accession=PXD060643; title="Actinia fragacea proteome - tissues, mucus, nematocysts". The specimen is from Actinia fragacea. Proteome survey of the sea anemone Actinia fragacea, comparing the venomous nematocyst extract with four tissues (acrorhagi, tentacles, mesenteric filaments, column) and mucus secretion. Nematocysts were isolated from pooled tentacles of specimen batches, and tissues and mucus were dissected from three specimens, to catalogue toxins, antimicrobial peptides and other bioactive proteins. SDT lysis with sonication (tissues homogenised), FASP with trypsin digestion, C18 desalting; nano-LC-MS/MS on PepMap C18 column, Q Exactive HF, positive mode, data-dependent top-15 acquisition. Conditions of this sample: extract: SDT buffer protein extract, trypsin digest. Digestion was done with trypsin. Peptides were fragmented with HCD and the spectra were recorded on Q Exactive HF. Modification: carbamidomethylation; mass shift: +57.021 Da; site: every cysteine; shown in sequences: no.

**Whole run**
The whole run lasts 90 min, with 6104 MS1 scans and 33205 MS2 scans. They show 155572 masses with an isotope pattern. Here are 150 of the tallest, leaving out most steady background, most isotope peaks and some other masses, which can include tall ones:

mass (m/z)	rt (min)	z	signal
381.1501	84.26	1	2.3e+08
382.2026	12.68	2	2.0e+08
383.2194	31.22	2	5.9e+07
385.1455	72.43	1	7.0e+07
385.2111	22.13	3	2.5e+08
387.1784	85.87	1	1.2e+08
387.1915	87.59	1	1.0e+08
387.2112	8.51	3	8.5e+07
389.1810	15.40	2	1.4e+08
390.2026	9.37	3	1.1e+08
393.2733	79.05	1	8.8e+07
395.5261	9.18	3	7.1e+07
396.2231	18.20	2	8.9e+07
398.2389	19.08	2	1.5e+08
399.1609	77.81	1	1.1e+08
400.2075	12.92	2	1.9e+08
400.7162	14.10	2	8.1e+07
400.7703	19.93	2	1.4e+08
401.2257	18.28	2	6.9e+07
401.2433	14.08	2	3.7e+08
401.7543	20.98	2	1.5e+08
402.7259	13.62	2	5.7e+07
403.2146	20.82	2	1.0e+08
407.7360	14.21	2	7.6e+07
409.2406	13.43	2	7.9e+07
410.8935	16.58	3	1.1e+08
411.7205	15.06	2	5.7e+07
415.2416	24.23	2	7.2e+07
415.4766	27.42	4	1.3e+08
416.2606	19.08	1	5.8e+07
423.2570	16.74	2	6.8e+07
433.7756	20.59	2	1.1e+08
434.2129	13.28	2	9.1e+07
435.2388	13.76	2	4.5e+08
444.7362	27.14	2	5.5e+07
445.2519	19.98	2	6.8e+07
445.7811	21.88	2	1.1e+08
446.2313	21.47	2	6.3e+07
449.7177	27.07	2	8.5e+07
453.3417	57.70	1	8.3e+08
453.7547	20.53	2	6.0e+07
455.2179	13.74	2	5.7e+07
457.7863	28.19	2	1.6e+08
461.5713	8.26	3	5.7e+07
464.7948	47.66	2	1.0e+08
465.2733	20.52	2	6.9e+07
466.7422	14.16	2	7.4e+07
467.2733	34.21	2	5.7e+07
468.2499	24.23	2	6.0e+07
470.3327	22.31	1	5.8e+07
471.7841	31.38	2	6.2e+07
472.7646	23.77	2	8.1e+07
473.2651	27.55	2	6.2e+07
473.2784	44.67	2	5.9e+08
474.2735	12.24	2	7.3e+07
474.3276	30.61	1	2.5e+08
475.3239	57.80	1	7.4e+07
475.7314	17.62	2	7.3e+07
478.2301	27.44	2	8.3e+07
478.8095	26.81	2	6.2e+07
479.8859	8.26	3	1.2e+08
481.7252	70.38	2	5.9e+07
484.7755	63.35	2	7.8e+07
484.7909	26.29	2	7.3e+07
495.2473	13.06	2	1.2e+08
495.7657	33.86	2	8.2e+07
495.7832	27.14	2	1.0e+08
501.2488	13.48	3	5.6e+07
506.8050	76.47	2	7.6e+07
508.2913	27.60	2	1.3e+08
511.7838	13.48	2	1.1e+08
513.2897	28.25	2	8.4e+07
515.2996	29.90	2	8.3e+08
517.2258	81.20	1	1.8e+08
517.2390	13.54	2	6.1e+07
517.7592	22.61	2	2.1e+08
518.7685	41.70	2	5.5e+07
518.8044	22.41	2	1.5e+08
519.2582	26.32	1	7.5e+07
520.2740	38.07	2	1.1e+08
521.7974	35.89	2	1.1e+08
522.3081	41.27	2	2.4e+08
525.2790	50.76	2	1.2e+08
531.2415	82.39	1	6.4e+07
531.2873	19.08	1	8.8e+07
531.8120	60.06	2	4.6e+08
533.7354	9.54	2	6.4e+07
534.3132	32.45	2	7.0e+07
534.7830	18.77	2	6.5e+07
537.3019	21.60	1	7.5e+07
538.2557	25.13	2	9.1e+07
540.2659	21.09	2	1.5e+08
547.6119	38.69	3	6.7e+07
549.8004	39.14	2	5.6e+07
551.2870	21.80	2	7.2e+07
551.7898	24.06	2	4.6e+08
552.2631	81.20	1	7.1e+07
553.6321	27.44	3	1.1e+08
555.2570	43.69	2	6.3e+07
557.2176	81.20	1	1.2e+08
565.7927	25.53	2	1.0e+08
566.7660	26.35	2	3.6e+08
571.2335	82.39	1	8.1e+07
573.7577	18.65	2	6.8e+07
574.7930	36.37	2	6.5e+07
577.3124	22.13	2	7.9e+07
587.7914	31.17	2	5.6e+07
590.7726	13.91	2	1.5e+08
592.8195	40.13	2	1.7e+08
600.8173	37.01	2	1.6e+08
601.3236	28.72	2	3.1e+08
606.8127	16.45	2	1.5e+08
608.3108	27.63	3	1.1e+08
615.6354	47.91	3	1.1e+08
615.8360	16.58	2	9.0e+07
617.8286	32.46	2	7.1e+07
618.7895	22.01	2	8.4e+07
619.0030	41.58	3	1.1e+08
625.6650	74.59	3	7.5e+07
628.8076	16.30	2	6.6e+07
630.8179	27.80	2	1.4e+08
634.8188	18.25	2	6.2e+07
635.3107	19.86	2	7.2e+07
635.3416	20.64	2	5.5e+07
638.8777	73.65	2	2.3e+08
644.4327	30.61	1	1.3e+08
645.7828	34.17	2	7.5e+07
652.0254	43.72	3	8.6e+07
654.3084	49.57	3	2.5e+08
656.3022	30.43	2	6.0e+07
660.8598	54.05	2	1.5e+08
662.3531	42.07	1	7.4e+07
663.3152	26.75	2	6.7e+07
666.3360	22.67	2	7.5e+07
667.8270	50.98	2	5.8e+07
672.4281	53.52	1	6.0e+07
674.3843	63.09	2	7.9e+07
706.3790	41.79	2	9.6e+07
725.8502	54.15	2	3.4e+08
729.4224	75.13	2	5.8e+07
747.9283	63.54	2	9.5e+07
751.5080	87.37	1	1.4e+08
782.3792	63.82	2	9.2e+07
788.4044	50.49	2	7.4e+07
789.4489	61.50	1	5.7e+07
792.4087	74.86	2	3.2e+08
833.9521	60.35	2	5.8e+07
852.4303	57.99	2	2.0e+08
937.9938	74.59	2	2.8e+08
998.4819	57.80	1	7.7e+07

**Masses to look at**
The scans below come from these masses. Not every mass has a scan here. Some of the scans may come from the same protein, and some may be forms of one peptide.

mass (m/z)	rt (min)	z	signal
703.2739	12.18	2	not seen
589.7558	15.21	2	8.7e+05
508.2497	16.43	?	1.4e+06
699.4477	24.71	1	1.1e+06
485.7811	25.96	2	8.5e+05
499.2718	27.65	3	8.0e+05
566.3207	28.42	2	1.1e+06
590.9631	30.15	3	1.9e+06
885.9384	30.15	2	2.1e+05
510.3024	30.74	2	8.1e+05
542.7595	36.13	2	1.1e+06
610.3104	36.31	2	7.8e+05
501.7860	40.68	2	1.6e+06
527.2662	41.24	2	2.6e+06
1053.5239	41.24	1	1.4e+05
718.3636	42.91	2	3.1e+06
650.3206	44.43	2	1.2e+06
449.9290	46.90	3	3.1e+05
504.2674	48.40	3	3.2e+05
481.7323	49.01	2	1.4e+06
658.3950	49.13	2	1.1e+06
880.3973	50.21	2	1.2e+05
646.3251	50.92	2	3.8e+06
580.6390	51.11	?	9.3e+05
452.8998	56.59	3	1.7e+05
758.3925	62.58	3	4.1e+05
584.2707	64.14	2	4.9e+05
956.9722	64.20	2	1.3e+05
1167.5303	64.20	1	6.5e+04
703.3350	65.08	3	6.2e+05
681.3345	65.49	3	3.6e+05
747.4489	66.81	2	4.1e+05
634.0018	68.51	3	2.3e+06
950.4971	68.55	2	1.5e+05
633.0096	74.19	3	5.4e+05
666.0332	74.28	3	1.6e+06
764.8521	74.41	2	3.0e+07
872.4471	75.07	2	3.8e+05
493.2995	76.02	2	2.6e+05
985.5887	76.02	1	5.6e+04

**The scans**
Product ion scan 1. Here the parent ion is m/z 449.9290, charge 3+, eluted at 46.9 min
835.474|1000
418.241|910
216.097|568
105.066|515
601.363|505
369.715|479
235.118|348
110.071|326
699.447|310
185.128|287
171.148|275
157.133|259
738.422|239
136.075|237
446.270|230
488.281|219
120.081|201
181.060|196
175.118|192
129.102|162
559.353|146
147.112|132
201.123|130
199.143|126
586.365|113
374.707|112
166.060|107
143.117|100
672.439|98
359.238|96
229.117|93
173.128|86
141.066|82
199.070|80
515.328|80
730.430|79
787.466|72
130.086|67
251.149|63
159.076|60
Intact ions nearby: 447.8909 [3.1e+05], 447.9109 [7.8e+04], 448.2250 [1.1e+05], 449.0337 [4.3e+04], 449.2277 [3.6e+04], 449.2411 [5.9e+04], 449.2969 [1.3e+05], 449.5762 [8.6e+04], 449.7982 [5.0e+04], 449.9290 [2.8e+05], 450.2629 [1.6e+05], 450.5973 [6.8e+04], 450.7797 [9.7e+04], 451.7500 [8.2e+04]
Potential peptides: {"SQLAIPHLEALR": "99%"}
Protein: Prefoldin subunit 5-like isoform X1 (LOC116289090, A0A6P8HGW3, Actinia tenebrosa)
Assigned peaks: Imm-H at 110.071; internal LA-CO at 157.133; y1+ at 175.118; internal LA at 185.128; b2-NH3+ at 199.070; b2+ at 216.097; internal PH at 235.118; internal HL at 251.149; y3+ at 359.238; y6++ at 369.715; y7++ at 418.241; y4+ at 488.281; y5+ at 601.363; y6+ at 738.422; y7+ at 835.474

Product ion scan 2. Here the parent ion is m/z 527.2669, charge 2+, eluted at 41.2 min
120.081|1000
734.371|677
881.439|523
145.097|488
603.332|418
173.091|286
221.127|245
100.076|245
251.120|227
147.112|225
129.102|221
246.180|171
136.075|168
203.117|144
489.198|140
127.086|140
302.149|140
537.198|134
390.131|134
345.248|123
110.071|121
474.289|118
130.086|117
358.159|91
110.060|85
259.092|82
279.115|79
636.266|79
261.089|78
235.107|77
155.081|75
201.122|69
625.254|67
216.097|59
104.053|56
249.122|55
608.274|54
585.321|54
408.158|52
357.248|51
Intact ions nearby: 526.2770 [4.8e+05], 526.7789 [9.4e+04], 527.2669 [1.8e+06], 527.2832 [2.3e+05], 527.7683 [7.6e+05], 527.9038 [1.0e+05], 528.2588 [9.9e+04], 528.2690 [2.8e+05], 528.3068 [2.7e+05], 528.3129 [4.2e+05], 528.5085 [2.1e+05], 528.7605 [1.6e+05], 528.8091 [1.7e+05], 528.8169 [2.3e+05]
Potential peptides: {"ATFMEEVVK": "99%"}
Protein: 4a-hydroxytetrahydrobiopterin dehydratase (LOC116287585, A0A6P8H3V6, Actinia tenebrosa)
Assigned peaks: Imm-M at 104.053; Imm-F at 120.081; y1-H2O+ at 129.102; y1-NH3+ at 130.086; a2+ at 145.097; y1+ at 147.112; b2-H2O+ at 155.081; b2+ at 173.091; internal TF-CO at 221.127; y2+ at 246.180; internal TF at 249.122; internal FM-CO at 251.120; internal EE at 259.092; internal ME at 261.089; internal FM at 279.115; b3-H2O+ at 302.149; y3+ at 345.248; internal EEV at 358.159; internal MEE at 390.131; internal FME at 408.158; y4+ at 474.289; internal MEEV at 489.198; internal FMEE at 537.198; y5-H2O+ at 585.321; y5+ at 603.332; y6+ at 734.371; y7+ at 881.439

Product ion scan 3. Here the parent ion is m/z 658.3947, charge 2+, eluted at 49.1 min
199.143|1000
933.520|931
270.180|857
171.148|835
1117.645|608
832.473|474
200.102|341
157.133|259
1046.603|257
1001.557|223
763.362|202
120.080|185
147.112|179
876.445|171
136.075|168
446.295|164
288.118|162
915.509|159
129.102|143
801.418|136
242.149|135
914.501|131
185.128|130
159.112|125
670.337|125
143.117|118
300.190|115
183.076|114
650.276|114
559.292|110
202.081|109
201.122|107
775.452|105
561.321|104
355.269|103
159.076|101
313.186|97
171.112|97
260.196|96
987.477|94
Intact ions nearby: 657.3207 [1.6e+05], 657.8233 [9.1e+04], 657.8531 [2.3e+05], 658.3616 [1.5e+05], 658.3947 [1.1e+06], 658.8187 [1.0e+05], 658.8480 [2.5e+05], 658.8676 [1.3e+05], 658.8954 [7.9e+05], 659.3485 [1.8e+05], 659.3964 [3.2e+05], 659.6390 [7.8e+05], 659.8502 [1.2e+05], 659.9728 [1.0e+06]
Potential peptides: {"VVAITGTIDTVVK": "99%"}
Protein: Heterogeneous nuclear ribonucleoprotein K-like (LOC116294627, A0A6P8HZM3, Actinia tenebrosa)
Assigned peaks: y1-H2O+ at 129.102; internal VA-CO at 143.117; y1+ at 147.112; internal AI-CO at 157.133; internal TG at 159.076; internal VA at 171.112; a2+ at 171.148; internal AI at 185.128; b2+ at 199.143; internal TV at 201.122; b3+ at 270.180; internal TVV at 300.190; y4+ at 446.295; y5+ at 561.321; y7+ at 775.452; y8+ at 832.473; y9-H2O+ at 915.509; y9+ at 933.520; y10+ at 1046.603; y11+ at 1117.645

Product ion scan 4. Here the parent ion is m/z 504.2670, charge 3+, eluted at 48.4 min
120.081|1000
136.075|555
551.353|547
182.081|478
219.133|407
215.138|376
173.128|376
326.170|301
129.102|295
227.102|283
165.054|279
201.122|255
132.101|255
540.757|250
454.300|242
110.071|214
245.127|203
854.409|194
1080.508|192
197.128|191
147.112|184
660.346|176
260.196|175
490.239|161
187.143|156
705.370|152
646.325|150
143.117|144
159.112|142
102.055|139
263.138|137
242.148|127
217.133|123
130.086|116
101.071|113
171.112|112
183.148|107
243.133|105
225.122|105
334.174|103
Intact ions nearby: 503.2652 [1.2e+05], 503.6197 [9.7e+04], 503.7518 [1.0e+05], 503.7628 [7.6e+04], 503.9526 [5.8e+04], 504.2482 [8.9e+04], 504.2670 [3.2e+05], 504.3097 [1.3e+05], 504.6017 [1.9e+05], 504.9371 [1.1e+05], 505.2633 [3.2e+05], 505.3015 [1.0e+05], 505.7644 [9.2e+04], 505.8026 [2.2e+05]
Potential peptides: {"KNHPYDVPEVISL": "85%"}
Protein: Protein CutA homolog (LOC116297729, A0A6P8I2X6, Actinia tenebrosa)
Assigned peaks: Imm-E at 102.055; Imm-H at 110.071; y1+ at 132.101; Imm-Y at 136.075; y2-H2O+ at 201.122; y2+ at 219.133; internal VPE at 326.170; b9++ at 540.757; b7+ at 854.409; b9+ at 1080.508

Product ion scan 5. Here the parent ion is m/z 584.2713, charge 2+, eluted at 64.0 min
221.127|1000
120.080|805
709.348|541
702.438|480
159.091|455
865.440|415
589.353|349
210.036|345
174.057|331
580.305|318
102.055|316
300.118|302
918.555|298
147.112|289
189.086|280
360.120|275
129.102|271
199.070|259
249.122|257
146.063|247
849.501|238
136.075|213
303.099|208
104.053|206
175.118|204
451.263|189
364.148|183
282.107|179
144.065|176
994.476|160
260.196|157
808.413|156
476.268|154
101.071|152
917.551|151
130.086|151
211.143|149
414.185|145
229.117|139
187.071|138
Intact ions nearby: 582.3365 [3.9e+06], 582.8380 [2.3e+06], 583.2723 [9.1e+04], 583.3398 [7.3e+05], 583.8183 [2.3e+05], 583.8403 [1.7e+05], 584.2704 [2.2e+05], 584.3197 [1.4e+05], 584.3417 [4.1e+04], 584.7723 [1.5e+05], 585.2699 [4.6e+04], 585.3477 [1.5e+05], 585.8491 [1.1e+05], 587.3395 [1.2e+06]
Potential peptides: {"(ac)-MEGVEELYR": "99%"}
Protein: Apoptosis inhibitor 5-like (LOC116306819, A0A6P8J5X7, Actinia tenebrosa)
Assigned peaks: Imm-E at 102.055; Imm-M at 104.053; Imm-Y at 136.075; a1+ at 146.063; b1+ at 174.057; y1+ at 175.118; b2+ at 303.099; b3+ at 360.120; y3+ at 451.263; y4+ at 580.305; y5+ at 709.348; y6+ at 808.413; y7+ at 865.440; y8+ at 994.476
Another precursor seems to contribute: DTTFILDTLK/2 at m/z 583.82, with y1+ at 147.112; y2+ at 260.196; y4+ at 476.268; y5+ at 589.353; y6+ at 702.438; y7+ at 849.501

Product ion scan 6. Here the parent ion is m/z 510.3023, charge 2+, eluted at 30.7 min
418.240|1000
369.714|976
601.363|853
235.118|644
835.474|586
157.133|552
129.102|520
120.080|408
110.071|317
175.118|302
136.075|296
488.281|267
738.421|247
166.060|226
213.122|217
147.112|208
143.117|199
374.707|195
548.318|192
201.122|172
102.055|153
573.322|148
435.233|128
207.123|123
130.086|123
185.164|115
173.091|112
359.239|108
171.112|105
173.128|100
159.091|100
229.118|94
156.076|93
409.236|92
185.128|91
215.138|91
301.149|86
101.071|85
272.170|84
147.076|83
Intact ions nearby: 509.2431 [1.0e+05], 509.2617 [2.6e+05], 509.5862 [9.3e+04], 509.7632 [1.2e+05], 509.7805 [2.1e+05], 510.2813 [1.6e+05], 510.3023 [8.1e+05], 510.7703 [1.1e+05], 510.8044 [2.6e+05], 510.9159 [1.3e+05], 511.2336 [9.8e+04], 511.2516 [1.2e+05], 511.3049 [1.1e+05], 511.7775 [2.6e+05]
Relative to scan 1, the neutral mass is about 328.18 Da lighter. The peaks in common include that scan's y1+, y3+, y4+, y5+, y6+, y6++, y7+ and y7++.
Potential peptides: {"AIPHLEALR": "99%"}
Protein: Prefoldin subunit 5-like isoform X1 (LOC116289090, A0A6P8HGW3, Actinia tenebrosa)
Assigned peaks: Imm-E at 102.055; Imm-H at 110.071; a2+ at 157.133; y1+ at 175.118; b2+ at 185.128; internal PH-CO at 207.123; internal PH at 235.118; y3+ at 359.239; y6++ at 369.714; y7-H2O++ at 409.236; y7++ at 418.240; y4+ at 488.281; y5+ at 601.363; y6+ at 738.421; y7+ at 835.474

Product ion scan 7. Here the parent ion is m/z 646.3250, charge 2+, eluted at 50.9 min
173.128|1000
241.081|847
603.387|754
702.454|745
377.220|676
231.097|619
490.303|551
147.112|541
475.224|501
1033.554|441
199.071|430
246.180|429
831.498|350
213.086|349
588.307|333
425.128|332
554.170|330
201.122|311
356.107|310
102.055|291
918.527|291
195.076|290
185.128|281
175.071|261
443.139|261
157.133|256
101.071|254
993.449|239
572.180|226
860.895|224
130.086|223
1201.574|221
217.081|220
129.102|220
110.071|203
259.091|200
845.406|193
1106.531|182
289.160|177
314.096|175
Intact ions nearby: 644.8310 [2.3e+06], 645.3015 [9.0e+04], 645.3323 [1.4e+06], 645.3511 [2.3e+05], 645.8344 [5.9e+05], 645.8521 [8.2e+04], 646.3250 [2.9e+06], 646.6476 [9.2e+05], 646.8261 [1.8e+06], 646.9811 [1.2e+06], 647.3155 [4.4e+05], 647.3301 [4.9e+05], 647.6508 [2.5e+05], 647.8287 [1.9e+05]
Potential peptides: {"EEDSEVLLMVK": "99%"}
Protein: Protein CutA homolog (LOC116297729, A0A6P8I2X6, Actinia tenebrosa)
Assigned peaks: a1+ at 102.055; y1-H2O+ at 129.102; y1-NH3+ at 130.086; y1+ at 147.112; internal SE-H2O at 199.071; internal SE at 217.081; a2+ at 231.097; b2-H2O+ at 241.081; y2+ at 246.180; b2+ at 259.091; b3-H2O+ at 356.107; y3+ at 377.220; b4-H2O+ at 443.139; y4+ at 490.303; b5-H2O+ at 572.180; y5+ at 603.387; y6+ at 702.454; y7+ at 831.498; y8+ at 918.527; y9+ at 1033.554

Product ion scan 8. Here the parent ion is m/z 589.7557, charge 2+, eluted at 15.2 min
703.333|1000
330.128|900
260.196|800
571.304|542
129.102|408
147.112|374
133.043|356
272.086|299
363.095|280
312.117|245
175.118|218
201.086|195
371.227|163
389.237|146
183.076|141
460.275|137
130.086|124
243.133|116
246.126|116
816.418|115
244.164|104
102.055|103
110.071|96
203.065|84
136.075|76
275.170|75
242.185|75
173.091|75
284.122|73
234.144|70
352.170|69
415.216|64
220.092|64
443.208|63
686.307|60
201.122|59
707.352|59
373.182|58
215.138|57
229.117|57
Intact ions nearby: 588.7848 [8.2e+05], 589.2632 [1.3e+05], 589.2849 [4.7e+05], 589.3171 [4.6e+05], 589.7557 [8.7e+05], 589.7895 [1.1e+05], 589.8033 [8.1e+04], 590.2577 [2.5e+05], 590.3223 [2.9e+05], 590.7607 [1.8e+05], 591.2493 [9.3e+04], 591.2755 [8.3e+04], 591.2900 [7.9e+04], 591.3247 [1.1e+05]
Potential peptides: {"SDCLPNSTER": "70%"}
Protein: Heterogeneous nuclear ribonucleoprotein K-like (LOC116294627, A0A6P8HZM3, Actinia tenebrosa), if the peptide is right
Assigned peaks: Imm-E at 102.055; Imm-C(cam) at 133.043; y1+ at 175.118; b2+ at 203.065; y6++ at 352.170; b3+ at 363.095; y6-NH3+ at 686.307; y6+ at 703.333; y7+ at 816.418

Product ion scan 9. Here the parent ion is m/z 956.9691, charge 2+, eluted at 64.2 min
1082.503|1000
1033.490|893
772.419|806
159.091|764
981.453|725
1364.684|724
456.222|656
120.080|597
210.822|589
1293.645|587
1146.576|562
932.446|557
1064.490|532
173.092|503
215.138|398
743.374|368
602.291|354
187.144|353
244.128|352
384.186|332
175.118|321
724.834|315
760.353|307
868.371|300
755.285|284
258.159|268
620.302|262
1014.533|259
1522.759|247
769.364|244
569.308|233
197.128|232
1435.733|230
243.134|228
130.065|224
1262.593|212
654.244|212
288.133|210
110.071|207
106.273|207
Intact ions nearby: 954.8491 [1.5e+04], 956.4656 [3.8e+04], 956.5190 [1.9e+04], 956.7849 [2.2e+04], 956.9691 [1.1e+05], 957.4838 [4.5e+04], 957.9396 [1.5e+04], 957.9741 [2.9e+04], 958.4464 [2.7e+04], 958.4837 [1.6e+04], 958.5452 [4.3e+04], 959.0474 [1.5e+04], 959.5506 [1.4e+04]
Potential peptides: {"SGVFSAAFITCPNLETAK": "90%"}
Protein: Protein CutA homolog (LOC116297729, A0A6P8I2X6, Actinia tenebrosa)
Assigned peaks: Imm-F at 120.080; b3+ at 244.128; b7-H2O+ at 602.291; b7+ at 620.302; y7+ at 772.419; y8+ at 932.446; y9+ at 1033.490; y10+ at 1146.576; y11+ at 1293.645; y12+ at 1364.684; y14+ at 1522.759

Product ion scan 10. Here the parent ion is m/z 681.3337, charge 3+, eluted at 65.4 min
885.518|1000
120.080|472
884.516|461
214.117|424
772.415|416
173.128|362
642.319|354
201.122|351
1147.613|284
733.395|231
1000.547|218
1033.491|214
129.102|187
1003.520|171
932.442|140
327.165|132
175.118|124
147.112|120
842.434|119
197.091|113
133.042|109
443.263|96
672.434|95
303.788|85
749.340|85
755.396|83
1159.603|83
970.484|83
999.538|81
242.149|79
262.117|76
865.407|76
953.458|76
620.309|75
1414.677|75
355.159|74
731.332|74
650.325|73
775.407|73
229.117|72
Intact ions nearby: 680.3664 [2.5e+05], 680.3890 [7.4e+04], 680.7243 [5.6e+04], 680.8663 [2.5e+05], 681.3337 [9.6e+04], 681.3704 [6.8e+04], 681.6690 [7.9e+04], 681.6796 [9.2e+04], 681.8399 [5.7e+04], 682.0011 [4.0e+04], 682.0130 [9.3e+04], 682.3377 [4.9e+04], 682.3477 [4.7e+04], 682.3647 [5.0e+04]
Compared with scan 9, the neutral mass is about 129.06 Da heavier. The peaks in common include that scan's y7+, y8+ and y9+. Moved by the same mass: that scan's b7+ to 749.340 (b8+ here).
Potential peptides: {"ESGVFSAAFITCPNLETAK": "90%"}
Protein: Protein CutA homolog (LOC116297729, A0A6P8I2X6, Actinia tenebrosa)
Assigned peaks: Imm-F at 120.080; y1-H2O+ at 129.102; Imm-C(cam) at 133.042; y1+ at 147.112; y2-NH3+ at 201.122; b4-H2O+ at 355.159; b8-H2O+ at 731.332; b8+ at 749.340; y7-NH3+ at 755.396; y7+ at 772.415; y8+ at 932.442; y9+ at 1033.491

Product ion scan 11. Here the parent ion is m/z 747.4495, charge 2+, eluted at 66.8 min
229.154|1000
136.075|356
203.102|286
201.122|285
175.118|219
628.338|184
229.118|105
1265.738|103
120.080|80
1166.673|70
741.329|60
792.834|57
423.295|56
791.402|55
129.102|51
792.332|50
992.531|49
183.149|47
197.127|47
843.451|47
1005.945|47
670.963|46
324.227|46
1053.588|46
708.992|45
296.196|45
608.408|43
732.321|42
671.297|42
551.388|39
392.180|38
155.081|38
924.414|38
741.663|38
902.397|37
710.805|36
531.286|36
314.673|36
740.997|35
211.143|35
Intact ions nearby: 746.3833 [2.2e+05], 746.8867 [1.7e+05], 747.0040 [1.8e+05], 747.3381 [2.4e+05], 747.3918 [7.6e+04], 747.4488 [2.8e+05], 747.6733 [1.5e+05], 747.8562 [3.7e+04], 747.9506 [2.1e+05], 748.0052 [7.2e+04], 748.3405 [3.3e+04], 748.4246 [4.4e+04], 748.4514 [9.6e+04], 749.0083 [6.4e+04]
Potential peptides: {"LSLQDTGKPILVPL": "85%"}
Protein: Prefoldin subunit 5-like isoform X1 (LOC116289090, A0A6P8HGW3, Actinia tenebrosa)
Assigned peaks: b2+ at 201.122; y2-H2O+ at 211.143; y2+ at 229.154; b3-H2O+ at 296.196; internal PIL at 324.227; y4-H2O+ at 423.295; b8+ at 843.451; b10+ at 1053.588; b11+ at 1166.673; b12+ at 1265.738

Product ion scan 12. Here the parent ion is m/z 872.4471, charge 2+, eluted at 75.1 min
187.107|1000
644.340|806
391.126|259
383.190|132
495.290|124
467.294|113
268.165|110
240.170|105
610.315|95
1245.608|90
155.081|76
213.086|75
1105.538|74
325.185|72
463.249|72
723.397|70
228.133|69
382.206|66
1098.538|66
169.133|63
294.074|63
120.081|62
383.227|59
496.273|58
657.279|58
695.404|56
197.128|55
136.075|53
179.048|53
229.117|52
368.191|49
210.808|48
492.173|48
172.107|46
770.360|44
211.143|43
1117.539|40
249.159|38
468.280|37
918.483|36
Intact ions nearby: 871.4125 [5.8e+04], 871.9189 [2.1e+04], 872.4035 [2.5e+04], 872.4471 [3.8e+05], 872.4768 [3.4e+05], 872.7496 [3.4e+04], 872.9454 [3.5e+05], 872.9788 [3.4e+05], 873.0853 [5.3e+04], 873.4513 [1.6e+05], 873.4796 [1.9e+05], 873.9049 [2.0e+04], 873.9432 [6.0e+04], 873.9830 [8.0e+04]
Potential peptides: {"GTIGGIFSQILSGEEHV": "85%"}
Protein: Apoptosis inhibitor 5-like (LOC116306819, A0A6P8J5X7, Actinia tenebrosa)
Assigned peaks: Imm-F at 120.081; b5-H2O+ at 368.191; y6+ at 657.279; y7+ at 770.360; y10+ at 1098.538; y11+ at 1245.608

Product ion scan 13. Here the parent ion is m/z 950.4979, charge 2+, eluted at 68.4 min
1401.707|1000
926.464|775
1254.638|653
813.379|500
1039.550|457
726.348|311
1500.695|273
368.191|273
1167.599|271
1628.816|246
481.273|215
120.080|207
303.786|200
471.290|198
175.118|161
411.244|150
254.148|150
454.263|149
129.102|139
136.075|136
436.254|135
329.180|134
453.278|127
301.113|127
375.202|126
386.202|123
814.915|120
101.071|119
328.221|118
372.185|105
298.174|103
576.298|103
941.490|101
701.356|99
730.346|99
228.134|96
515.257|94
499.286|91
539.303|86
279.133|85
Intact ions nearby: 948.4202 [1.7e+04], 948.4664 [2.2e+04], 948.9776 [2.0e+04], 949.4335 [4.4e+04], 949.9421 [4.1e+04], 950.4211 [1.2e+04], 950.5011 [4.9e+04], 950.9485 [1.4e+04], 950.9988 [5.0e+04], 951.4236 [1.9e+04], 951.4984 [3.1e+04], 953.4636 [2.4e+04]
Relative to scan 12, this peptide measures about 156.10 Da heavier. Moved by the same mass: scan 12's y6+ to 813.379 (y7+ here), y7+ to 926.464 (y8+ here), y10+ to 1254.638 (y11+ here), y11+ to 1401.707 (y12+ here).
Potential peptides: {"GTIGGIFSQILSGEEHVR": "99%"}
Protein: Apoptosis inhibitor 5-like (LOC116306819, A0A6P8J5X7, Actinia tenebrosa)
Assigned peaks: Imm-Q at 101.071; Imm-F at 120.080; y1+ at 175.118; internal IGG at 228.134; b3-H2O+ at 254.148; b4+ at 329.180; b5-H2O+ at 368.191; internal GGIF at 375.202; b5+ at 386.202; y3+ at 411.244; a6+ at 471.290; b6-H2O+ at 481.273; b6+ at 499.286; y12++ at 701.356; y6+ at 726.348; y7+ at 813.379; y15++ at 814.915; y8+ at 926.464; parent-H2O++ at 941.490; y9+ at 1039.550; y10+ at 1167.599; y11+ at 1254.638; y12+ at 1401.707

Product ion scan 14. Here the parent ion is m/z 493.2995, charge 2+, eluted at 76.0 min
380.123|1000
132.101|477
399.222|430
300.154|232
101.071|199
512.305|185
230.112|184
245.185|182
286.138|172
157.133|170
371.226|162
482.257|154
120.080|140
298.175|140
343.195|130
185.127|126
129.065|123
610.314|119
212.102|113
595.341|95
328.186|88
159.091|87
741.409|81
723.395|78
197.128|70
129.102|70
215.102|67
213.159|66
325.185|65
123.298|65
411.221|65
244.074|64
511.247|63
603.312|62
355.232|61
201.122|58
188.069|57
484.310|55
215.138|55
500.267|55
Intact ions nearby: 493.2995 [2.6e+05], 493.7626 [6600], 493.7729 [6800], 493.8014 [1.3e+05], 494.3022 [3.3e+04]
Potential peptides: {"IADVLTQLL": "99%"}
Protein: Apoptosis inhibitor 5-like (LOC116306819, A0A6P8J5X7, Actinia tenebrosa)
Assigned peaks: Imm-Q at 101.071; y1+ at 132.101; a2+ at 157.133; b2+ at 185.127; y2+ at 245.185; internal ADV at 286.138; b3+ at 300.154; internal LTQ-H2O at 325.185; internal DVL at 328.186; internal LTQ at 343.195; y3-H2O+ at 355.232; a4+ at 371.226; b4+ at 399.222; a5+ at 484.310; b5+ at 512.305; b6-H2O+ at 595.341; b7-H2O+ at 723.395; b7+ at 741.409

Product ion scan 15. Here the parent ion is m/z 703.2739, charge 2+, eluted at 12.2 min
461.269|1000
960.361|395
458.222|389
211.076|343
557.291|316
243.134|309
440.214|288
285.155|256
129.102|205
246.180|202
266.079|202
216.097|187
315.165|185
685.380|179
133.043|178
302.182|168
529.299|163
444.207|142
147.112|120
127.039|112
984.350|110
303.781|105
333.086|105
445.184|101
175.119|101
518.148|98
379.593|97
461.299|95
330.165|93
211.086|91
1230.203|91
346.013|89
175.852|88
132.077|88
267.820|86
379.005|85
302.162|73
Potential peptides: no confident match

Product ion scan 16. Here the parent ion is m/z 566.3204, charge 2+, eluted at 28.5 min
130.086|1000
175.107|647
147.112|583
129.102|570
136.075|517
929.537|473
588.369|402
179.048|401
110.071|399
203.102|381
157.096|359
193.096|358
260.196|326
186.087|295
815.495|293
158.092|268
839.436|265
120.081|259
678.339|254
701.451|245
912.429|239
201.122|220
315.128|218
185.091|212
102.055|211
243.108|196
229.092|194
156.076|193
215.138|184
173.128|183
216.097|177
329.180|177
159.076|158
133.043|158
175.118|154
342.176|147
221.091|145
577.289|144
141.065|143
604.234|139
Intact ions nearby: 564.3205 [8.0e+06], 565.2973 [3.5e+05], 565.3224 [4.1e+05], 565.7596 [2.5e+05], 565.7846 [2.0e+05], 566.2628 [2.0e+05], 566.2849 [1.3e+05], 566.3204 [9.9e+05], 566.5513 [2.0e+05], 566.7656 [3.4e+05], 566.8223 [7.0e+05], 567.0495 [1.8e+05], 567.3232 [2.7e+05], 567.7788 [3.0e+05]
Potential peptides: {"TTNNINTIIK": "99%"}
Protein: Apoptosis inhibitor 5-like (LOC116306819, A0A6P8J5X7, Actinia tenebrosa)
Assigned peaks: y1-H2O+ at 129.102; y1-NH3+ at 130.086; y1+ at 147.112; a2+ at 175.107; b2-H2O+ at 185.091; b2+ at 203.102; y2+ at 260.196; internal INT at 329.180; internal NNI at 342.176; y5+ at 588.369; y6+ at 701.451; y7+ at 815.495; y8+ at 929.537

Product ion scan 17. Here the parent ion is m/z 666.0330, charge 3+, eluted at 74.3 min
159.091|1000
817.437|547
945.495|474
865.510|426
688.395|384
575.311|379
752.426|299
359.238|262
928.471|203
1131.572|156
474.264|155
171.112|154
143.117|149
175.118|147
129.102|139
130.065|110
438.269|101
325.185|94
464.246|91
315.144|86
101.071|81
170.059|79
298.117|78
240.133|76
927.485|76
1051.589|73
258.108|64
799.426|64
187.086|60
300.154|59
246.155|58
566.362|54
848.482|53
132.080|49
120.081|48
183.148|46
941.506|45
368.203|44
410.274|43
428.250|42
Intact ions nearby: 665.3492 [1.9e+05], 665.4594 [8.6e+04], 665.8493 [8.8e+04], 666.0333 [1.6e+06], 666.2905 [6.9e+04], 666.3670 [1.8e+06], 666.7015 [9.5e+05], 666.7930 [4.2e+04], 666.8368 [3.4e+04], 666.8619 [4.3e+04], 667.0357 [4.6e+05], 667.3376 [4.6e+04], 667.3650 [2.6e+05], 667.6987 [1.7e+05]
Potential peptides: {"VAEKPLNIWQELTDLAR": "99%"}
Protein: Kynurenine--oxoglutarate transaminase 3-like (LOC116293035, A0A6P8HMP6, Actinia tenebrosa)
Assigned peaks: Imm-Q at 101.071; a2+ at 143.117; Imm-W at 159.091; b2+ at 171.112; y1+ at 175.118; y2+ at 246.155; internal QE at 258.108; b3+ at 300.154; internal WQ at 315.144; internal PLN at 325.185; y3+ at 359.238; b7-NH3++ at 368.203; b4+ at 428.250; internal PLNI at 438.269; y8-H2O++ at 464.246; y4+ at 474.264; y5+ at 575.311; y6+ at 688.395; b7+ at 752.426; y7-H2O+ at 799.426; y7+ at 817.437; b8-NH3+ at 848.482; b8+ at 865.510; y8-H2O+ at 927.485; y8-NH3+ at 928.471; y8+ at 945.495; b9+ at 1051.589; y9+ at 1131.572

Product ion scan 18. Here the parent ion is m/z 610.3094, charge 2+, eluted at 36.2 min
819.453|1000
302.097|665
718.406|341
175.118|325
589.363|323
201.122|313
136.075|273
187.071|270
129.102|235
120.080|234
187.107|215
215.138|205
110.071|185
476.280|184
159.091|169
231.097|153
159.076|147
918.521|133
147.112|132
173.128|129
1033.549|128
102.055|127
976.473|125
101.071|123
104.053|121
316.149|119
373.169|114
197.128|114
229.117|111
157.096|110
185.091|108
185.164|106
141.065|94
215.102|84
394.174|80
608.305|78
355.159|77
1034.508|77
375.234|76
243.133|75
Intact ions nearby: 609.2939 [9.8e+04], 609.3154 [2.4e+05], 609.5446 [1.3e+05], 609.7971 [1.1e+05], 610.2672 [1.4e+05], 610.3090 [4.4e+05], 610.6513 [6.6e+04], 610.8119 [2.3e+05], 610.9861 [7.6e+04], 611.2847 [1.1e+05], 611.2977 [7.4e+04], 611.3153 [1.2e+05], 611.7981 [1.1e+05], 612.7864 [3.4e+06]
Potential peptides: {"ADDVTELTTVR": "99%"}
Protein: Apoptosis inhibitor 5-like (LOC116306819, A0A6P8J5X7, Actinia tenebrosa)
Assigned peaks: Imm-E at 102.055; a2+ at 159.076; internal VT-CO at 173.128; y1+ at 175.118; b2+ at 187.071; internal DV-CO at 187.107; internal LT-H2O at 197.128; internal VT at 201.122; internal DV at 215.102; internal LT at 215.138; internal TE at 231.097; internal EL at 243.133; b3+ at 302.097; internal DVT at 316.149; y3+ at 375.234; y4+ at 476.280; y5+ at 589.363; y6+ at 718.406; y7+ at 819.453; y8+ at 918.521; y9+ at 1033.549

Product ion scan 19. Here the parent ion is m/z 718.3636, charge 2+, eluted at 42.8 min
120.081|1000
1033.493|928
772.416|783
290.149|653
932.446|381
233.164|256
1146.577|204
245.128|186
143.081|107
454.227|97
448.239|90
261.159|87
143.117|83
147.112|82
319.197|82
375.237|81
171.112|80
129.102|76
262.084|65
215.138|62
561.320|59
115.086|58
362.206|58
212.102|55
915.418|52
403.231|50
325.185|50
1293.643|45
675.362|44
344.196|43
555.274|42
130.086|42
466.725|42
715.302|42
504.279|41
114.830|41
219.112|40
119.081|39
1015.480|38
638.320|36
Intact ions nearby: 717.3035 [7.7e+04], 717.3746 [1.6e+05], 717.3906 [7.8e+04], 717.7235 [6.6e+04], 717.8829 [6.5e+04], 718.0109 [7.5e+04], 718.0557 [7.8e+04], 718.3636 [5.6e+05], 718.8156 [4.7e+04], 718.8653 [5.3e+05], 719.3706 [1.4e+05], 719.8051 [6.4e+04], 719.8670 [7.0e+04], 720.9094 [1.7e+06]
Compared with scan 9, the neutral mass is about 477.21 Da lighter. Recurring here: scan 9's y7+, y8+, y9+, y10+ and y11+.
Potential peptides: {"AAFITCPNLETAK": "99%"}
Protein: Protein CutA homolog (LOC116297729, A0A6P8I2X6, Actinia tenebrosa)
Assigned peaks: a2+ at 115.086; Imm-F at 120.081; y1-H2O+ at 129.102; y1-NH3+ at 130.086; b2+ at 143.081; y1+ at 147.112; internal PN at 212.102; internal IT at 215.138; internal AF at 219.112; internal FI-CO at 233.164; internal FI at 261.159; internal TC at 262.084; b3+ at 290.149; y3+ at 319.197; internal PNL at 325.185; internal FIT-H2O at 344.196; internal FIT at 362.206; a4+ at 375.237; b4+ at 403.231; y4+ at 448.239; internal PNLE at 454.227; y8++ at 466.725; b5+ at 504.279; internal PNLET at 555.274; y5+ at 561.320; y11-H2O++ at 638.320; y6+ at 675.362; y7+ at 772.416; y8-NH3+ at 915.418; y8+ at 932.446; y9-H2O+ at 1015.480; y9+ at 1033.493; y10+ at 1146.577; y11+ at 1293.643

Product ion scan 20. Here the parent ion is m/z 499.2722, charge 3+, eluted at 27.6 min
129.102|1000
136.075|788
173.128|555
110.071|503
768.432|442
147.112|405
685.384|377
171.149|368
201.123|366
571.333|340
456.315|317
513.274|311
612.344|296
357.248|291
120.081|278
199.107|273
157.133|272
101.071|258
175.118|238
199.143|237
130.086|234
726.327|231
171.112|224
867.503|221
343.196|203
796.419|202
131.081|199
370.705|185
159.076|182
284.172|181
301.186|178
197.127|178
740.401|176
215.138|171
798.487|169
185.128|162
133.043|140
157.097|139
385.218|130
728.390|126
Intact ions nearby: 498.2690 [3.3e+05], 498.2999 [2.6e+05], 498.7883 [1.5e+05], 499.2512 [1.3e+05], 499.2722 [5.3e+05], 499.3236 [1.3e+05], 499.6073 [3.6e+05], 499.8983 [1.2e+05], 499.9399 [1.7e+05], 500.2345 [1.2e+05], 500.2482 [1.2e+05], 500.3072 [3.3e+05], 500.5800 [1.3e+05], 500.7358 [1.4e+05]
Potential peptides: {"IAGCQVVGVVGATHK": "99%"}
Protein: Synaptic vesicle membrane protein VAT-1 homolog (LOC116304206, A0A6P8IS12, Actinia tenebrosa)
Assigned peaks: Imm-Q at 101.071; Imm-H at 110.071; y1-H2O+ at 129.102; y1-NH3+ at 130.086; Imm-C(cam) at 133.043; y1+ at 147.112; a2+ at 157.133; b2+ at 185.128; y2+ at 284.172; y3+ at 385.218; y5+ at 513.274; y6+ at 612.344; y8+ at 768.432; y9+ at 867.503

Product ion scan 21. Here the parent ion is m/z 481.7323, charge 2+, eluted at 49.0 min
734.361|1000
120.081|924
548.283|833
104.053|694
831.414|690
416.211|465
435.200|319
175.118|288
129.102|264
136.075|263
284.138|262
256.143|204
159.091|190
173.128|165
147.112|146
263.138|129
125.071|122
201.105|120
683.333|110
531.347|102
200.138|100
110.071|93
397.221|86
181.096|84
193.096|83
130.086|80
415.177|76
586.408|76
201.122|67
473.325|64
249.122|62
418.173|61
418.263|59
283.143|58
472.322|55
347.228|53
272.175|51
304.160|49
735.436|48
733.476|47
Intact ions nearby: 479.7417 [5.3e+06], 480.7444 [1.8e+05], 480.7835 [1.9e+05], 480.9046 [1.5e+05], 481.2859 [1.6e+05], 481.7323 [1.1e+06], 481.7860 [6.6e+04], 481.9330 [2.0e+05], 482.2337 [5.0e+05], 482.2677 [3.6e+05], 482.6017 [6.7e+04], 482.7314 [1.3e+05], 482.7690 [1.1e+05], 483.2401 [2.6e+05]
Potential peptides: {"MPWLMER": "99%"}
Protein: Radial spoke head protein 3 homolog (LOC116304404, A0A6P8ISN2, Actinia tenebrosa)
Assigned peaks: Imm-M at 104.053; Imm-W at 159.091; y1+ at 175.118; a2+ at 201.105; internal PW-CO at 256.143; internal PW at 284.138; y2+ at 304.160; internal PWL at 397.221; b3+ at 415.177; y6++ at 416.211; y3-NH3+ at 418.173; y3+ at 435.200; y4+ at 548.283; y5+ at 734.361; y6+ at 831.414

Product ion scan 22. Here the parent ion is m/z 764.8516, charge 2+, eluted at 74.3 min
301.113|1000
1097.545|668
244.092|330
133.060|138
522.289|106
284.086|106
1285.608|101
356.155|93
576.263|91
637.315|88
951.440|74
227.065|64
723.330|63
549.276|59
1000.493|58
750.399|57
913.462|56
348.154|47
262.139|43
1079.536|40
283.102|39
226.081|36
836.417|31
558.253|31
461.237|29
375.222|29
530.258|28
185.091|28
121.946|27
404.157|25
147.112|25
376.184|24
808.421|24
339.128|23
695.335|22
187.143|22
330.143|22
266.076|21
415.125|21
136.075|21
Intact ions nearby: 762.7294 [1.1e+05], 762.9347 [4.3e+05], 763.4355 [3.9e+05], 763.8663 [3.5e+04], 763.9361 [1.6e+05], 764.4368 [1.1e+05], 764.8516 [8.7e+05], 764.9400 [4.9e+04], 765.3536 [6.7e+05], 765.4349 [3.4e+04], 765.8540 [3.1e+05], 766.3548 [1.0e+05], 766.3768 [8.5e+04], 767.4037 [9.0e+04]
Potential peptides: {"DQGMPSYLDFLDK": "99%"}
Protein: Protein CutA homolog (LOC116297729, A0A6P8I2X6, Actinia tenebrosa)
Assigned peaks: Imm-Y at 136.075; y1+ at 147.112; internal PS at 185.091; b2-H2O+ at 226.081; b2-NH3+ at 227.065; b2+ at 244.092; y2+ at 262.139; b3-H2O+ at 283.102; b3-NH3+ at 284.086; b3+ at 301.113; internal PSY-H2O at 330.143; internal PSY at 348.154; y3+ at 375.222; internal LDF at 376.184; b4-NH3+ at 415.125; internal PSYL at 461.237; y4+ at 522.289; y9++ at 549.276; internal PSYLD at 576.263; y5+ at 637.315; internal PSYLDF at 723.330; y6+ at 750.399; y7+ at 913.462; y8+ at 1000.493; y9-H2O+ at 1079.536; y9+ at 1097.545; y11+ at 1285.608

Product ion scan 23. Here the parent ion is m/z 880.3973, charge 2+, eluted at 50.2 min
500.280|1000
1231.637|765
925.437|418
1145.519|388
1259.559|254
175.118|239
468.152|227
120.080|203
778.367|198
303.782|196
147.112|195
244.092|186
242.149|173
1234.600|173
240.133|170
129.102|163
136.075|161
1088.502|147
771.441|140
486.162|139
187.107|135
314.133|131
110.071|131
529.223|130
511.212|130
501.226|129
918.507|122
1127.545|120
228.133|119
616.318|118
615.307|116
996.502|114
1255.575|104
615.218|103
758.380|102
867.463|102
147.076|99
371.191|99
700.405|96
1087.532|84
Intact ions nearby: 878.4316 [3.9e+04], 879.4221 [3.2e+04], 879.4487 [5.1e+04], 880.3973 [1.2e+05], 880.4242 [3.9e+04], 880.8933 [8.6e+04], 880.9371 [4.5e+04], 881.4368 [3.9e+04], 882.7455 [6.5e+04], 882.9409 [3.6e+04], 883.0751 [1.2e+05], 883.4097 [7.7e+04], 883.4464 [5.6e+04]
Potential peptides: {"GSLNENGYFYDPVER": "99%"}
Protein: Radial spoke head protein 3 homolog (LOC116304404, A0A6P8ISN2, Actinia tenebrosa)
Assigned peaks: Imm-F at 120.080; Imm-Y at 136.075; y1+ at 175.118; internal LN at 228.133; b3-H2O+ at 240.133; internal NE at 244.092; y4+ at 500.280; b5+ at 501.226; y5+ at 615.307; y6+ at 778.367; y7+ at 925.437; y8+ at 1088.502; y9+ at 1145.519; y10+ at 1259.559

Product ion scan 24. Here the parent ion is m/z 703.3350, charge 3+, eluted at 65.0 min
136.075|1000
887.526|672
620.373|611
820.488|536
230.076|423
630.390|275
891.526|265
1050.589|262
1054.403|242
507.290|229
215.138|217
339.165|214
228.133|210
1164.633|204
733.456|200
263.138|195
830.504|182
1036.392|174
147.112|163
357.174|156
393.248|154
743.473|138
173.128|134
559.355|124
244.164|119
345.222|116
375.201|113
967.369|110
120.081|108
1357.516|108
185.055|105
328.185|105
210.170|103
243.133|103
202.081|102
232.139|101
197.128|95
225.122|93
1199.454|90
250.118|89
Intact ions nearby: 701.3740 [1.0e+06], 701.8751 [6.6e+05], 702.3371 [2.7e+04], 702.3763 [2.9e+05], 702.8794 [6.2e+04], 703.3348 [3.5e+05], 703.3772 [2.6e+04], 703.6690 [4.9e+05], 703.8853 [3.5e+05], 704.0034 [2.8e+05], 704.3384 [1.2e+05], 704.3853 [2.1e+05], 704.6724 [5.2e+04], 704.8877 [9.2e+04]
Potential peptides: {"DNINEHEDSYASILNFVK": "99%"}
Protein: Apoptosis inhibitor 5-like (LOC116306819, A0A6P8J5X7, Actinia tenebrosa)
Assigned peaks: Imm-F at 120.081; Imm-Y at 136.075; y1+ at 147.112; y3++ at 197.128; a2+ at 202.081; internal NI at 228.133; b2+ at 230.076; internal INE-H2O at 339.165; internal INE at 357.174; internal LNF at 375.201; y3+ at 393.248; y4+ at 507.290; y5+ at 620.373; y6+ at 733.456; y7+ at 820.488; y8+ at 891.526; b8+ at 967.369; b9-H2O+ at 1036.392; b9+ at 1054.403; b10-H2O+ at 1199.454; b12-H2O+ at 1357.516

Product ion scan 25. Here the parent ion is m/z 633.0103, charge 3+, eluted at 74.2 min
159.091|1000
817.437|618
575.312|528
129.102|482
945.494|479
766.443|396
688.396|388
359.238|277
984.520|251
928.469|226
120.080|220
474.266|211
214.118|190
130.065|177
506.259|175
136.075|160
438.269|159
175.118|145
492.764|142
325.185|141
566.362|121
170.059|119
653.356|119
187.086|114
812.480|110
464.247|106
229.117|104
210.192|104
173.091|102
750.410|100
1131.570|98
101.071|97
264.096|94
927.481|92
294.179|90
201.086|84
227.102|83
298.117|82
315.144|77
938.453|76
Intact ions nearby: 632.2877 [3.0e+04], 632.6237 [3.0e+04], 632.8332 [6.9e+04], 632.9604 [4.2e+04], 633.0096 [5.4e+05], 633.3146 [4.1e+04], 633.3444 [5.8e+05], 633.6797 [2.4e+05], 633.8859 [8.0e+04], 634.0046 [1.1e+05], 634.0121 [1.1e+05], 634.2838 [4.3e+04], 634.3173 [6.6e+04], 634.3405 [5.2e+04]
Compared with scan 17, this peptide measures about 99.07 Da lighter. Recurring here: scan 17's y1+, y3+, y4+, y5+, y6+, y7+, y8+ and y9+. Moved by the same mass: that scan's b3+ to 201.086 (b2+ here), b7+ to 653.356 (b6+ here), b8+ to 766.443 (b7+ here).
Potential peptides: {"AEKPLNIWQELTDLAR": "99%"}
Protein: Kynurenine--oxoglutarate transaminase 3-like (LOC116293035, A0A6P8HMP6, Actinia tenebrosa)
Assigned peaks: Imm-Q at 101.071; Imm-W at 159.091; a2+ at 173.091; y1+ at 175.118; b2+ at 201.086; internal DL at 229.117; internal WQ at 315.144; internal PLN at 325.185; y3+ at 359.238; internal PLNI at 438.269; y8-H2O++ at 464.247; y4+ at 474.266; y5+ at 575.312; b6+ at 653.356; y6+ at 688.396; b7+ at 766.443; y7+ at 817.437; y8-H2O+ at 927.481; y8-NH3+ at 928.469; y8+ at 945.494; y9+ at 1131.570

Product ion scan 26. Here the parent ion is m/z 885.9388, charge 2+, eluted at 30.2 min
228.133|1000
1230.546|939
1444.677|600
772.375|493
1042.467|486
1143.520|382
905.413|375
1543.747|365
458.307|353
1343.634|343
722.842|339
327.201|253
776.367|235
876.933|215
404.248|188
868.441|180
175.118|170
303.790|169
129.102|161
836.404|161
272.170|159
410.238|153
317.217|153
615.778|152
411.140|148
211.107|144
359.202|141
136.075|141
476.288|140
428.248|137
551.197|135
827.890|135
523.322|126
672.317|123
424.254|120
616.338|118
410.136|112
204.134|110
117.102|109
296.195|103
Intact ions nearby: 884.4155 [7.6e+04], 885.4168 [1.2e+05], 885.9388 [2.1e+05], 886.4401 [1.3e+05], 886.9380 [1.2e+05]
Potential peptides: {"VQVTLSTHECSGLSPR": "99%"}
Protein: 4a-hydroxytetrahydrobiopterin dehydratase (LOC116287585, A0A6P8H3V6, Actinia tenebrosa)
Assigned peaks: y1+ at 175.118; b2-NH3+ at 211.107; b2+ at 228.133; y2+ at 272.170; b3+ at 327.201; y3+ at 359.202; b4-H2O+ at 410.238; b4+ at 428.248; b5-H2O+ at 523.322; y11++ at 615.778; y6+ at 616.338; y12++ at 672.317; y13++ at 722.842; y14++ at 772.375; y7+ at 776.367; y15-NH3++ at 827.890; y15++ at 836.404; parent-H2O++ at 876.933; y8+ at 905.413; y9+ at 1042.467; y10+ at 1143.520; y11+ at 1230.546; y12+ at 1343.634; y13+ at 1444.677; y14+ at 1543.747

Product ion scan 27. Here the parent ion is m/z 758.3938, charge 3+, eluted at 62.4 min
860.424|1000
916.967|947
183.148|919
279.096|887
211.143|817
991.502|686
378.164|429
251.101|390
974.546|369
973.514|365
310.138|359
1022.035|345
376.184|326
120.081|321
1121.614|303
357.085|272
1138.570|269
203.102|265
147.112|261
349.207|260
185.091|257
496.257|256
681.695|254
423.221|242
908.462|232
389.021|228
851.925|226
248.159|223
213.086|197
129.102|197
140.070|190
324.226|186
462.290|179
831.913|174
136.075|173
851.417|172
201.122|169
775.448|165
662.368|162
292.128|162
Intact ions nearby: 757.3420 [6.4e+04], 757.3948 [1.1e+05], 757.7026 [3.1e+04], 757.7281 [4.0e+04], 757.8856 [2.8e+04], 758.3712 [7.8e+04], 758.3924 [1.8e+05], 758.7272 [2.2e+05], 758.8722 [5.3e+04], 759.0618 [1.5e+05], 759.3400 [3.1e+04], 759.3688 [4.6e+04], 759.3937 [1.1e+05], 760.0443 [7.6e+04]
Potential peptides: {"ETPLLGTSESHFAQLAELTTK": "99%"}
Protein: Kynurenine--oxoglutarate transaminase 3-like (LOC116293035, A0A6P8HMP6, Actinia tenebrosa)
Assigned peaks: Imm-F at 120.081; y1-H2O+ at 129.102; y1+ at 147.112; internal PL-CO at 183.148; a2+ at 203.102; internal PL at 211.143; b2-H2O+ at 213.086; y2+ at 248.159; b3-H2O+ at 310.138; internal PLL at 324.226; y3+ at 349.207; b4-H2O+ at 423.221; y4+ at 462.290; y6+ at 662.368; y19+++ at 681.695; y7+ at 775.448; y15++ at 831.913; y16-H2O++ at 851.417; y16-H2O++ M+1 at 851.925; y16++ at 860.424; y17-NH3++ at 908.462; y17++ at 916.967; y18++ at 973.514; y9+ at 974.546; y19++ at 1022.035; y10+ at 1121.614

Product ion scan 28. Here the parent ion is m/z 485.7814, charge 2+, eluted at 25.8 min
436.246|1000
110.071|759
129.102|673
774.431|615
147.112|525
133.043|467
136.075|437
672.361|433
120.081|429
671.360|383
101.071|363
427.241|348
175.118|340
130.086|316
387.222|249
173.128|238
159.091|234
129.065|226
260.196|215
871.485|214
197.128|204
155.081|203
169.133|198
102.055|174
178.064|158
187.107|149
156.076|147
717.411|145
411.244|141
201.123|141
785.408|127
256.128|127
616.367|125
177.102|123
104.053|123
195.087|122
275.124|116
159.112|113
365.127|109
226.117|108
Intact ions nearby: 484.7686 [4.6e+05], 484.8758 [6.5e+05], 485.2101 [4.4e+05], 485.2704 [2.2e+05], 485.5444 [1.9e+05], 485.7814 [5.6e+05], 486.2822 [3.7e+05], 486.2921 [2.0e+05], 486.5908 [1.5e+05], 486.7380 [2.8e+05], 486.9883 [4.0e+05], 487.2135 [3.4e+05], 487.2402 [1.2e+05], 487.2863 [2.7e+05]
Potential peptides: {"VPGTLENIK": "99%"}
Protein: Prefoldin subunit 5-like isoform X1 (LOC116289090, A0A6P8HGW3, Actinia tenebrosa)
Assigned peaks: Imm-E at 102.055; y1-H2O+ at 129.102; y1-NH3+ at 130.086; y1+ at 147.112; a2+ at 169.133; b2+ at 197.128; internal PGT at 256.128; y2+ at 260.196; y8-H2O++ at 427.241; y8++ at 436.246; y5+ at 616.367; y6+ at 717.411; y7+ at 774.431; y8+ at 871.485

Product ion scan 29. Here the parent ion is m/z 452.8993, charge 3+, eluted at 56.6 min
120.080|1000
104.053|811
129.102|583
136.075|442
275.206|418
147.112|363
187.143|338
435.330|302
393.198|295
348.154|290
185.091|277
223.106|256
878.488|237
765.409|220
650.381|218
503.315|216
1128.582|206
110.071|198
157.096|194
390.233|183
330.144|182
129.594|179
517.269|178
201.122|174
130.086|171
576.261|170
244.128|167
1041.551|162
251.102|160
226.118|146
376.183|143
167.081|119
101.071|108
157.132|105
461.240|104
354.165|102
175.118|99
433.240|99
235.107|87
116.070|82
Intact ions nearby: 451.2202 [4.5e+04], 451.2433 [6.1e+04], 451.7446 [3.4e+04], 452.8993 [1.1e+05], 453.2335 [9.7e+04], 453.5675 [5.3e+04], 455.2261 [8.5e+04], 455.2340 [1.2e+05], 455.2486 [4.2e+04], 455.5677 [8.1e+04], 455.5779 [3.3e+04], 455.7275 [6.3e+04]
Potential peptides: {"MPSYLDFLDKK": "99%"}
Protein: Protein CutA homolog (LOC116297729, A0A6P8I2X6, Actinia tenebrosa)
Assigned peaks: Imm-M at 104.053; Imm-F at 120.080; y1-H2O+ at 129.102; y2-NH3++ at 129.594; y1-NH3+ at 130.086; Imm-Y at 136.075; y1+ at 147.112; internal PS-CO at 157.096; internal PS-H2O at 167.081; internal PS at 185.091; internal SY-CO at 223.106; internal DK at 244.128; internal SY at 251.102; y2+ at 275.206; internal PSY-H2O at 330.144; internal PSY at 348.154; internal LDF at 376.183; y3+ at 390.233; internal PSYL at 461.240; y4+ at 503.315; internal PSYLD at 576.261; y5+ at 650.381; y6+ at 765.409; y7+ at 878.488; y8+ at 1041.551; y9+ at 1128.582

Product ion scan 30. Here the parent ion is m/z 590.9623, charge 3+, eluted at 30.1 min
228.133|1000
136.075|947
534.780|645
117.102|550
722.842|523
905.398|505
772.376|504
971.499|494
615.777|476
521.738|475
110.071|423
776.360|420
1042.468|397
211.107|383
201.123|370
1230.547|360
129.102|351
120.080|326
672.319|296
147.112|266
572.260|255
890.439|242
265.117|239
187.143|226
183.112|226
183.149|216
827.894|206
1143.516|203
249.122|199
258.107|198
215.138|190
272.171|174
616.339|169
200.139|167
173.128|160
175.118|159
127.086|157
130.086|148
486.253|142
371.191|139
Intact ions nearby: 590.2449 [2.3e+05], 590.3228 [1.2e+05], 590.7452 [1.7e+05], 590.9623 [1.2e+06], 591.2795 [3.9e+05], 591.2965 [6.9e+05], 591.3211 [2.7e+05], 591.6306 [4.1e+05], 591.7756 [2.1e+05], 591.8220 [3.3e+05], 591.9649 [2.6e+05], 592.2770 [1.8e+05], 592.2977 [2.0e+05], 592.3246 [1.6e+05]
Same neutral mass as scan 26, in a different charge state and at about the same time. The peaks in common include that scan's y6+, y9+, y10+, y11+, y11++, y12++, y13++ and y14++.
Potential peptides: {"VQVTLSTHECSGLSPR": "99%"}
Protein: 4a-hydroxytetrahydrobiopterin dehydratase (LOC116287585, A0A6P8H3V6, Actinia tenebrosa)
Assigned peaks: Imm-H at 110.071; internal VT-CO at 173.128; y1+ at 175.118; internal VT-H2O at 183.112; internal TL-CO at 187.143; a2+ at 200.139; internal VT at 201.123; b2-NH3+ at 211.107; internal TL at 215.138; b2+ at 228.133; y2+ at 272.171; y9++ at 521.738; y10++ at 572.260; y11++ at 615.777; y6+ at 616.339; y12++ at 672.319; y13++ at 722.842; y14++ at 772.376; y15-NH3++ at 827.894; y9+ at 1042.468; y10+ at 1143.516; y11+ at 1230.547

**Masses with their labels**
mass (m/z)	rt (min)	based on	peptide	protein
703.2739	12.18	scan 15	not assigned	-
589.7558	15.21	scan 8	SDCLPNSTER (uncertain)	Heterogeneous nuclear ribonucleoprotein K-like (A0A6P8HZM3), if the peptide is right
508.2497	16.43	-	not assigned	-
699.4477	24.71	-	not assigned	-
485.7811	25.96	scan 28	VPGTLENIK	Prefoldin subunit 5-like isoform X1 (A0A6P8HGW3)
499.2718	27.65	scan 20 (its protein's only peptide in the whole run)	IAGCQVVGVVGATHK	Synaptic vesicle membrane protein VAT-1 homolog (A0A6P8IS12) (rests on one peptide)
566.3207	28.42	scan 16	TTNNINTIIK	Apoptosis inhibitor 5-like (A0A6P8J5X7)
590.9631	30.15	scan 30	VQVTLSTHECSGLSPR	4a-hydroxytetrahydrobiopterin dehydratase (A0A6P8H3V6)
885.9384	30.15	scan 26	VQVTLSTHECSGLSPR	4a-hydroxytetrahydrobiopterin dehydratase (A0A6P8H3V6)
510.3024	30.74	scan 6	AIPHLEALR	Prefoldin subunit 5-like isoform X1 (A0A6P8HGW3)
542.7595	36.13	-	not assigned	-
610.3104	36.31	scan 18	ADDVTELTTVR	Apoptosis inhibitor 5-like (A0A6P8J5X7)
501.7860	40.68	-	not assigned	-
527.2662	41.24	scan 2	ATFMEEVVK	4a-hydroxytetrahydrobiopterin dehydratase (A0A6P8H3V6)
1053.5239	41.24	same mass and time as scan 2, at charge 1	ATFMEEVVK	4a-hydroxytetrahydrobiopterin dehydratase (A0A6P8H3V6)
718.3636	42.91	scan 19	AAFITCPNLETAK	Protein CutA homolog (A0A6P8I2X6)
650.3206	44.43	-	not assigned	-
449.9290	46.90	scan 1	SQLAIPHLEALR	Prefoldin subunit 5-like isoform X1 (A0A6P8HGW3)
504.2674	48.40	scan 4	KNHPYDVPEVISL	Protein CutA homolog (A0A6P8I2X6)
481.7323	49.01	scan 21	MPWLMER	Radial spoke head protein 3 homolog (A0A6P8ISN2)
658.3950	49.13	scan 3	VVAITGTIDTVVK	Heterogeneous nuclear ribonucleoprotein K-like (A0A6P8HZM3)
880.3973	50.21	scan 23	GSLNENGYFYDPVER	Radial spoke head protein 3 homolog (A0A6P8ISN2)
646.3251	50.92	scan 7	EEDSEVLLMVK	Protein CutA homolog (A0A6P8I2X6)
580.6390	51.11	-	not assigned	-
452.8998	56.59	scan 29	MPSYLDFLDKK	Protein CutA homolog (A0A6P8I2X6)
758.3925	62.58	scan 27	ETPLLGTSESHFAQLAELTTK	Kynurenine--oxoglutarate transaminase 3-like (A0A6P8HMP6)
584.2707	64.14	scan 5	(ac)-MEGVEELYR	Apoptosis inhibitor 5-like (A0A6P8J5X7)
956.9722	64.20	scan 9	SGVFSAAFITCPNLETAK	Protein CutA homolog (A0A6P8I2X6)
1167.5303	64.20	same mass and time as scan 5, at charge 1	(ac)-MEGVEELYR	Apoptosis inhibitor 5-like (A0A6P8J5X7)
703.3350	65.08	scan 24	DNINEHEDSYASILNFVK	Apoptosis inhibitor 5-like (A0A6P8J5X7)
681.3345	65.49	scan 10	ESGVFSAAFITCPNLETAK	Protein CutA homolog (A0A6P8I2X6)
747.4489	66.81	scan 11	LSLQDTGKPILVPL	Prefoldin subunit 5-like isoform X1 (A0A6P8HGW3)
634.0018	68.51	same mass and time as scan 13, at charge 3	GTIGGIFSQILSGEEHVR	Apoptosis inhibitor 5-like (A0A6P8J5X7)
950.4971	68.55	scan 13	GTIGGIFSQILSGEEHVR	Apoptosis inhibitor 5-like (A0A6P8J5X7)
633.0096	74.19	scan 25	AEKPLNIWQELTDLAR	Kynurenine--oxoglutarate transaminase 3-like (A0A6P8HMP6)
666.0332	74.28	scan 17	VAEKPLNIWQELTDLAR	Kynurenine--oxoglutarate transaminase 3-like (A0A6P8HMP6)
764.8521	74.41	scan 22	DQGMPSYLDFLDK	Protein CutA homolog (A0A6P8I2X6)
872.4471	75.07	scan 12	GTIGGIFSQILSGEEHV	Apoptosis inhibitor 5-like (A0A6P8J5X7)
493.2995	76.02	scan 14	IADVLTQLL	Apoptosis inhibitor 5-like (A0A6P8J5X7)
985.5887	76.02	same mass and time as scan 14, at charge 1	IADVLTQLL	Apoptosis inhibitor 5-like (A0A6P8J5X7)

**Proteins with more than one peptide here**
- Scans 1, 6, 11 and 28: 4 peptides of Prefoldin subunit 5-like isoform X1 (LOC116289090, A0A6P8HGW3, Actinia tenebrosa). These scans cover residues 9-20, 54-67 and 73-81 of its 154 residues.
- Scans 2, 26 and 30: 2 peptides of 4a-hydroxytetrahydrobiopterin dehydratase (LOC116287585, A0A6P8H3V6, Actinia tenebrosa). These scans cover residues 76-91 and 96-104 of its 108 residues.
- Scans 4, 7, 9, 10, 19, 22 and 29: 7 peptides of Protein CutA homolog (LOC116297729, A0A6P8I2X6, Actinia tenebrosa). These scans cover residues 29-47, 79-89, 104-116 and 119-132 of its 139 residues.
- Scans 5, 12, 13, 14, 16, 18 and 24: 7 peptides of Apoptosis inhibitor 5-like (LOC116306819, A0A6P8J5X7, Actinia tenebrosa). These scans cover residues 1-9, 19-36, 100-108, 110-120, 133-150 and 413-422 of its 547 residues.
- Scans 17, 25 and 27: 3 peptides of Kynurenine--oxoglutarate transaminase 3-like (LOC116293035, A0A6P8HMP6, Actinia tenebrosa). These scans cover residues 64-80 and 346-366 of its 472 residues.
- Scans 21 and 23: 2 peptides of Radial spoke head protein 3 homolog (LOC116304404, A0A6P8ISN2, Actinia tenebrosa). These scans cover residues 270-284 and 291-297 of its 395 residues.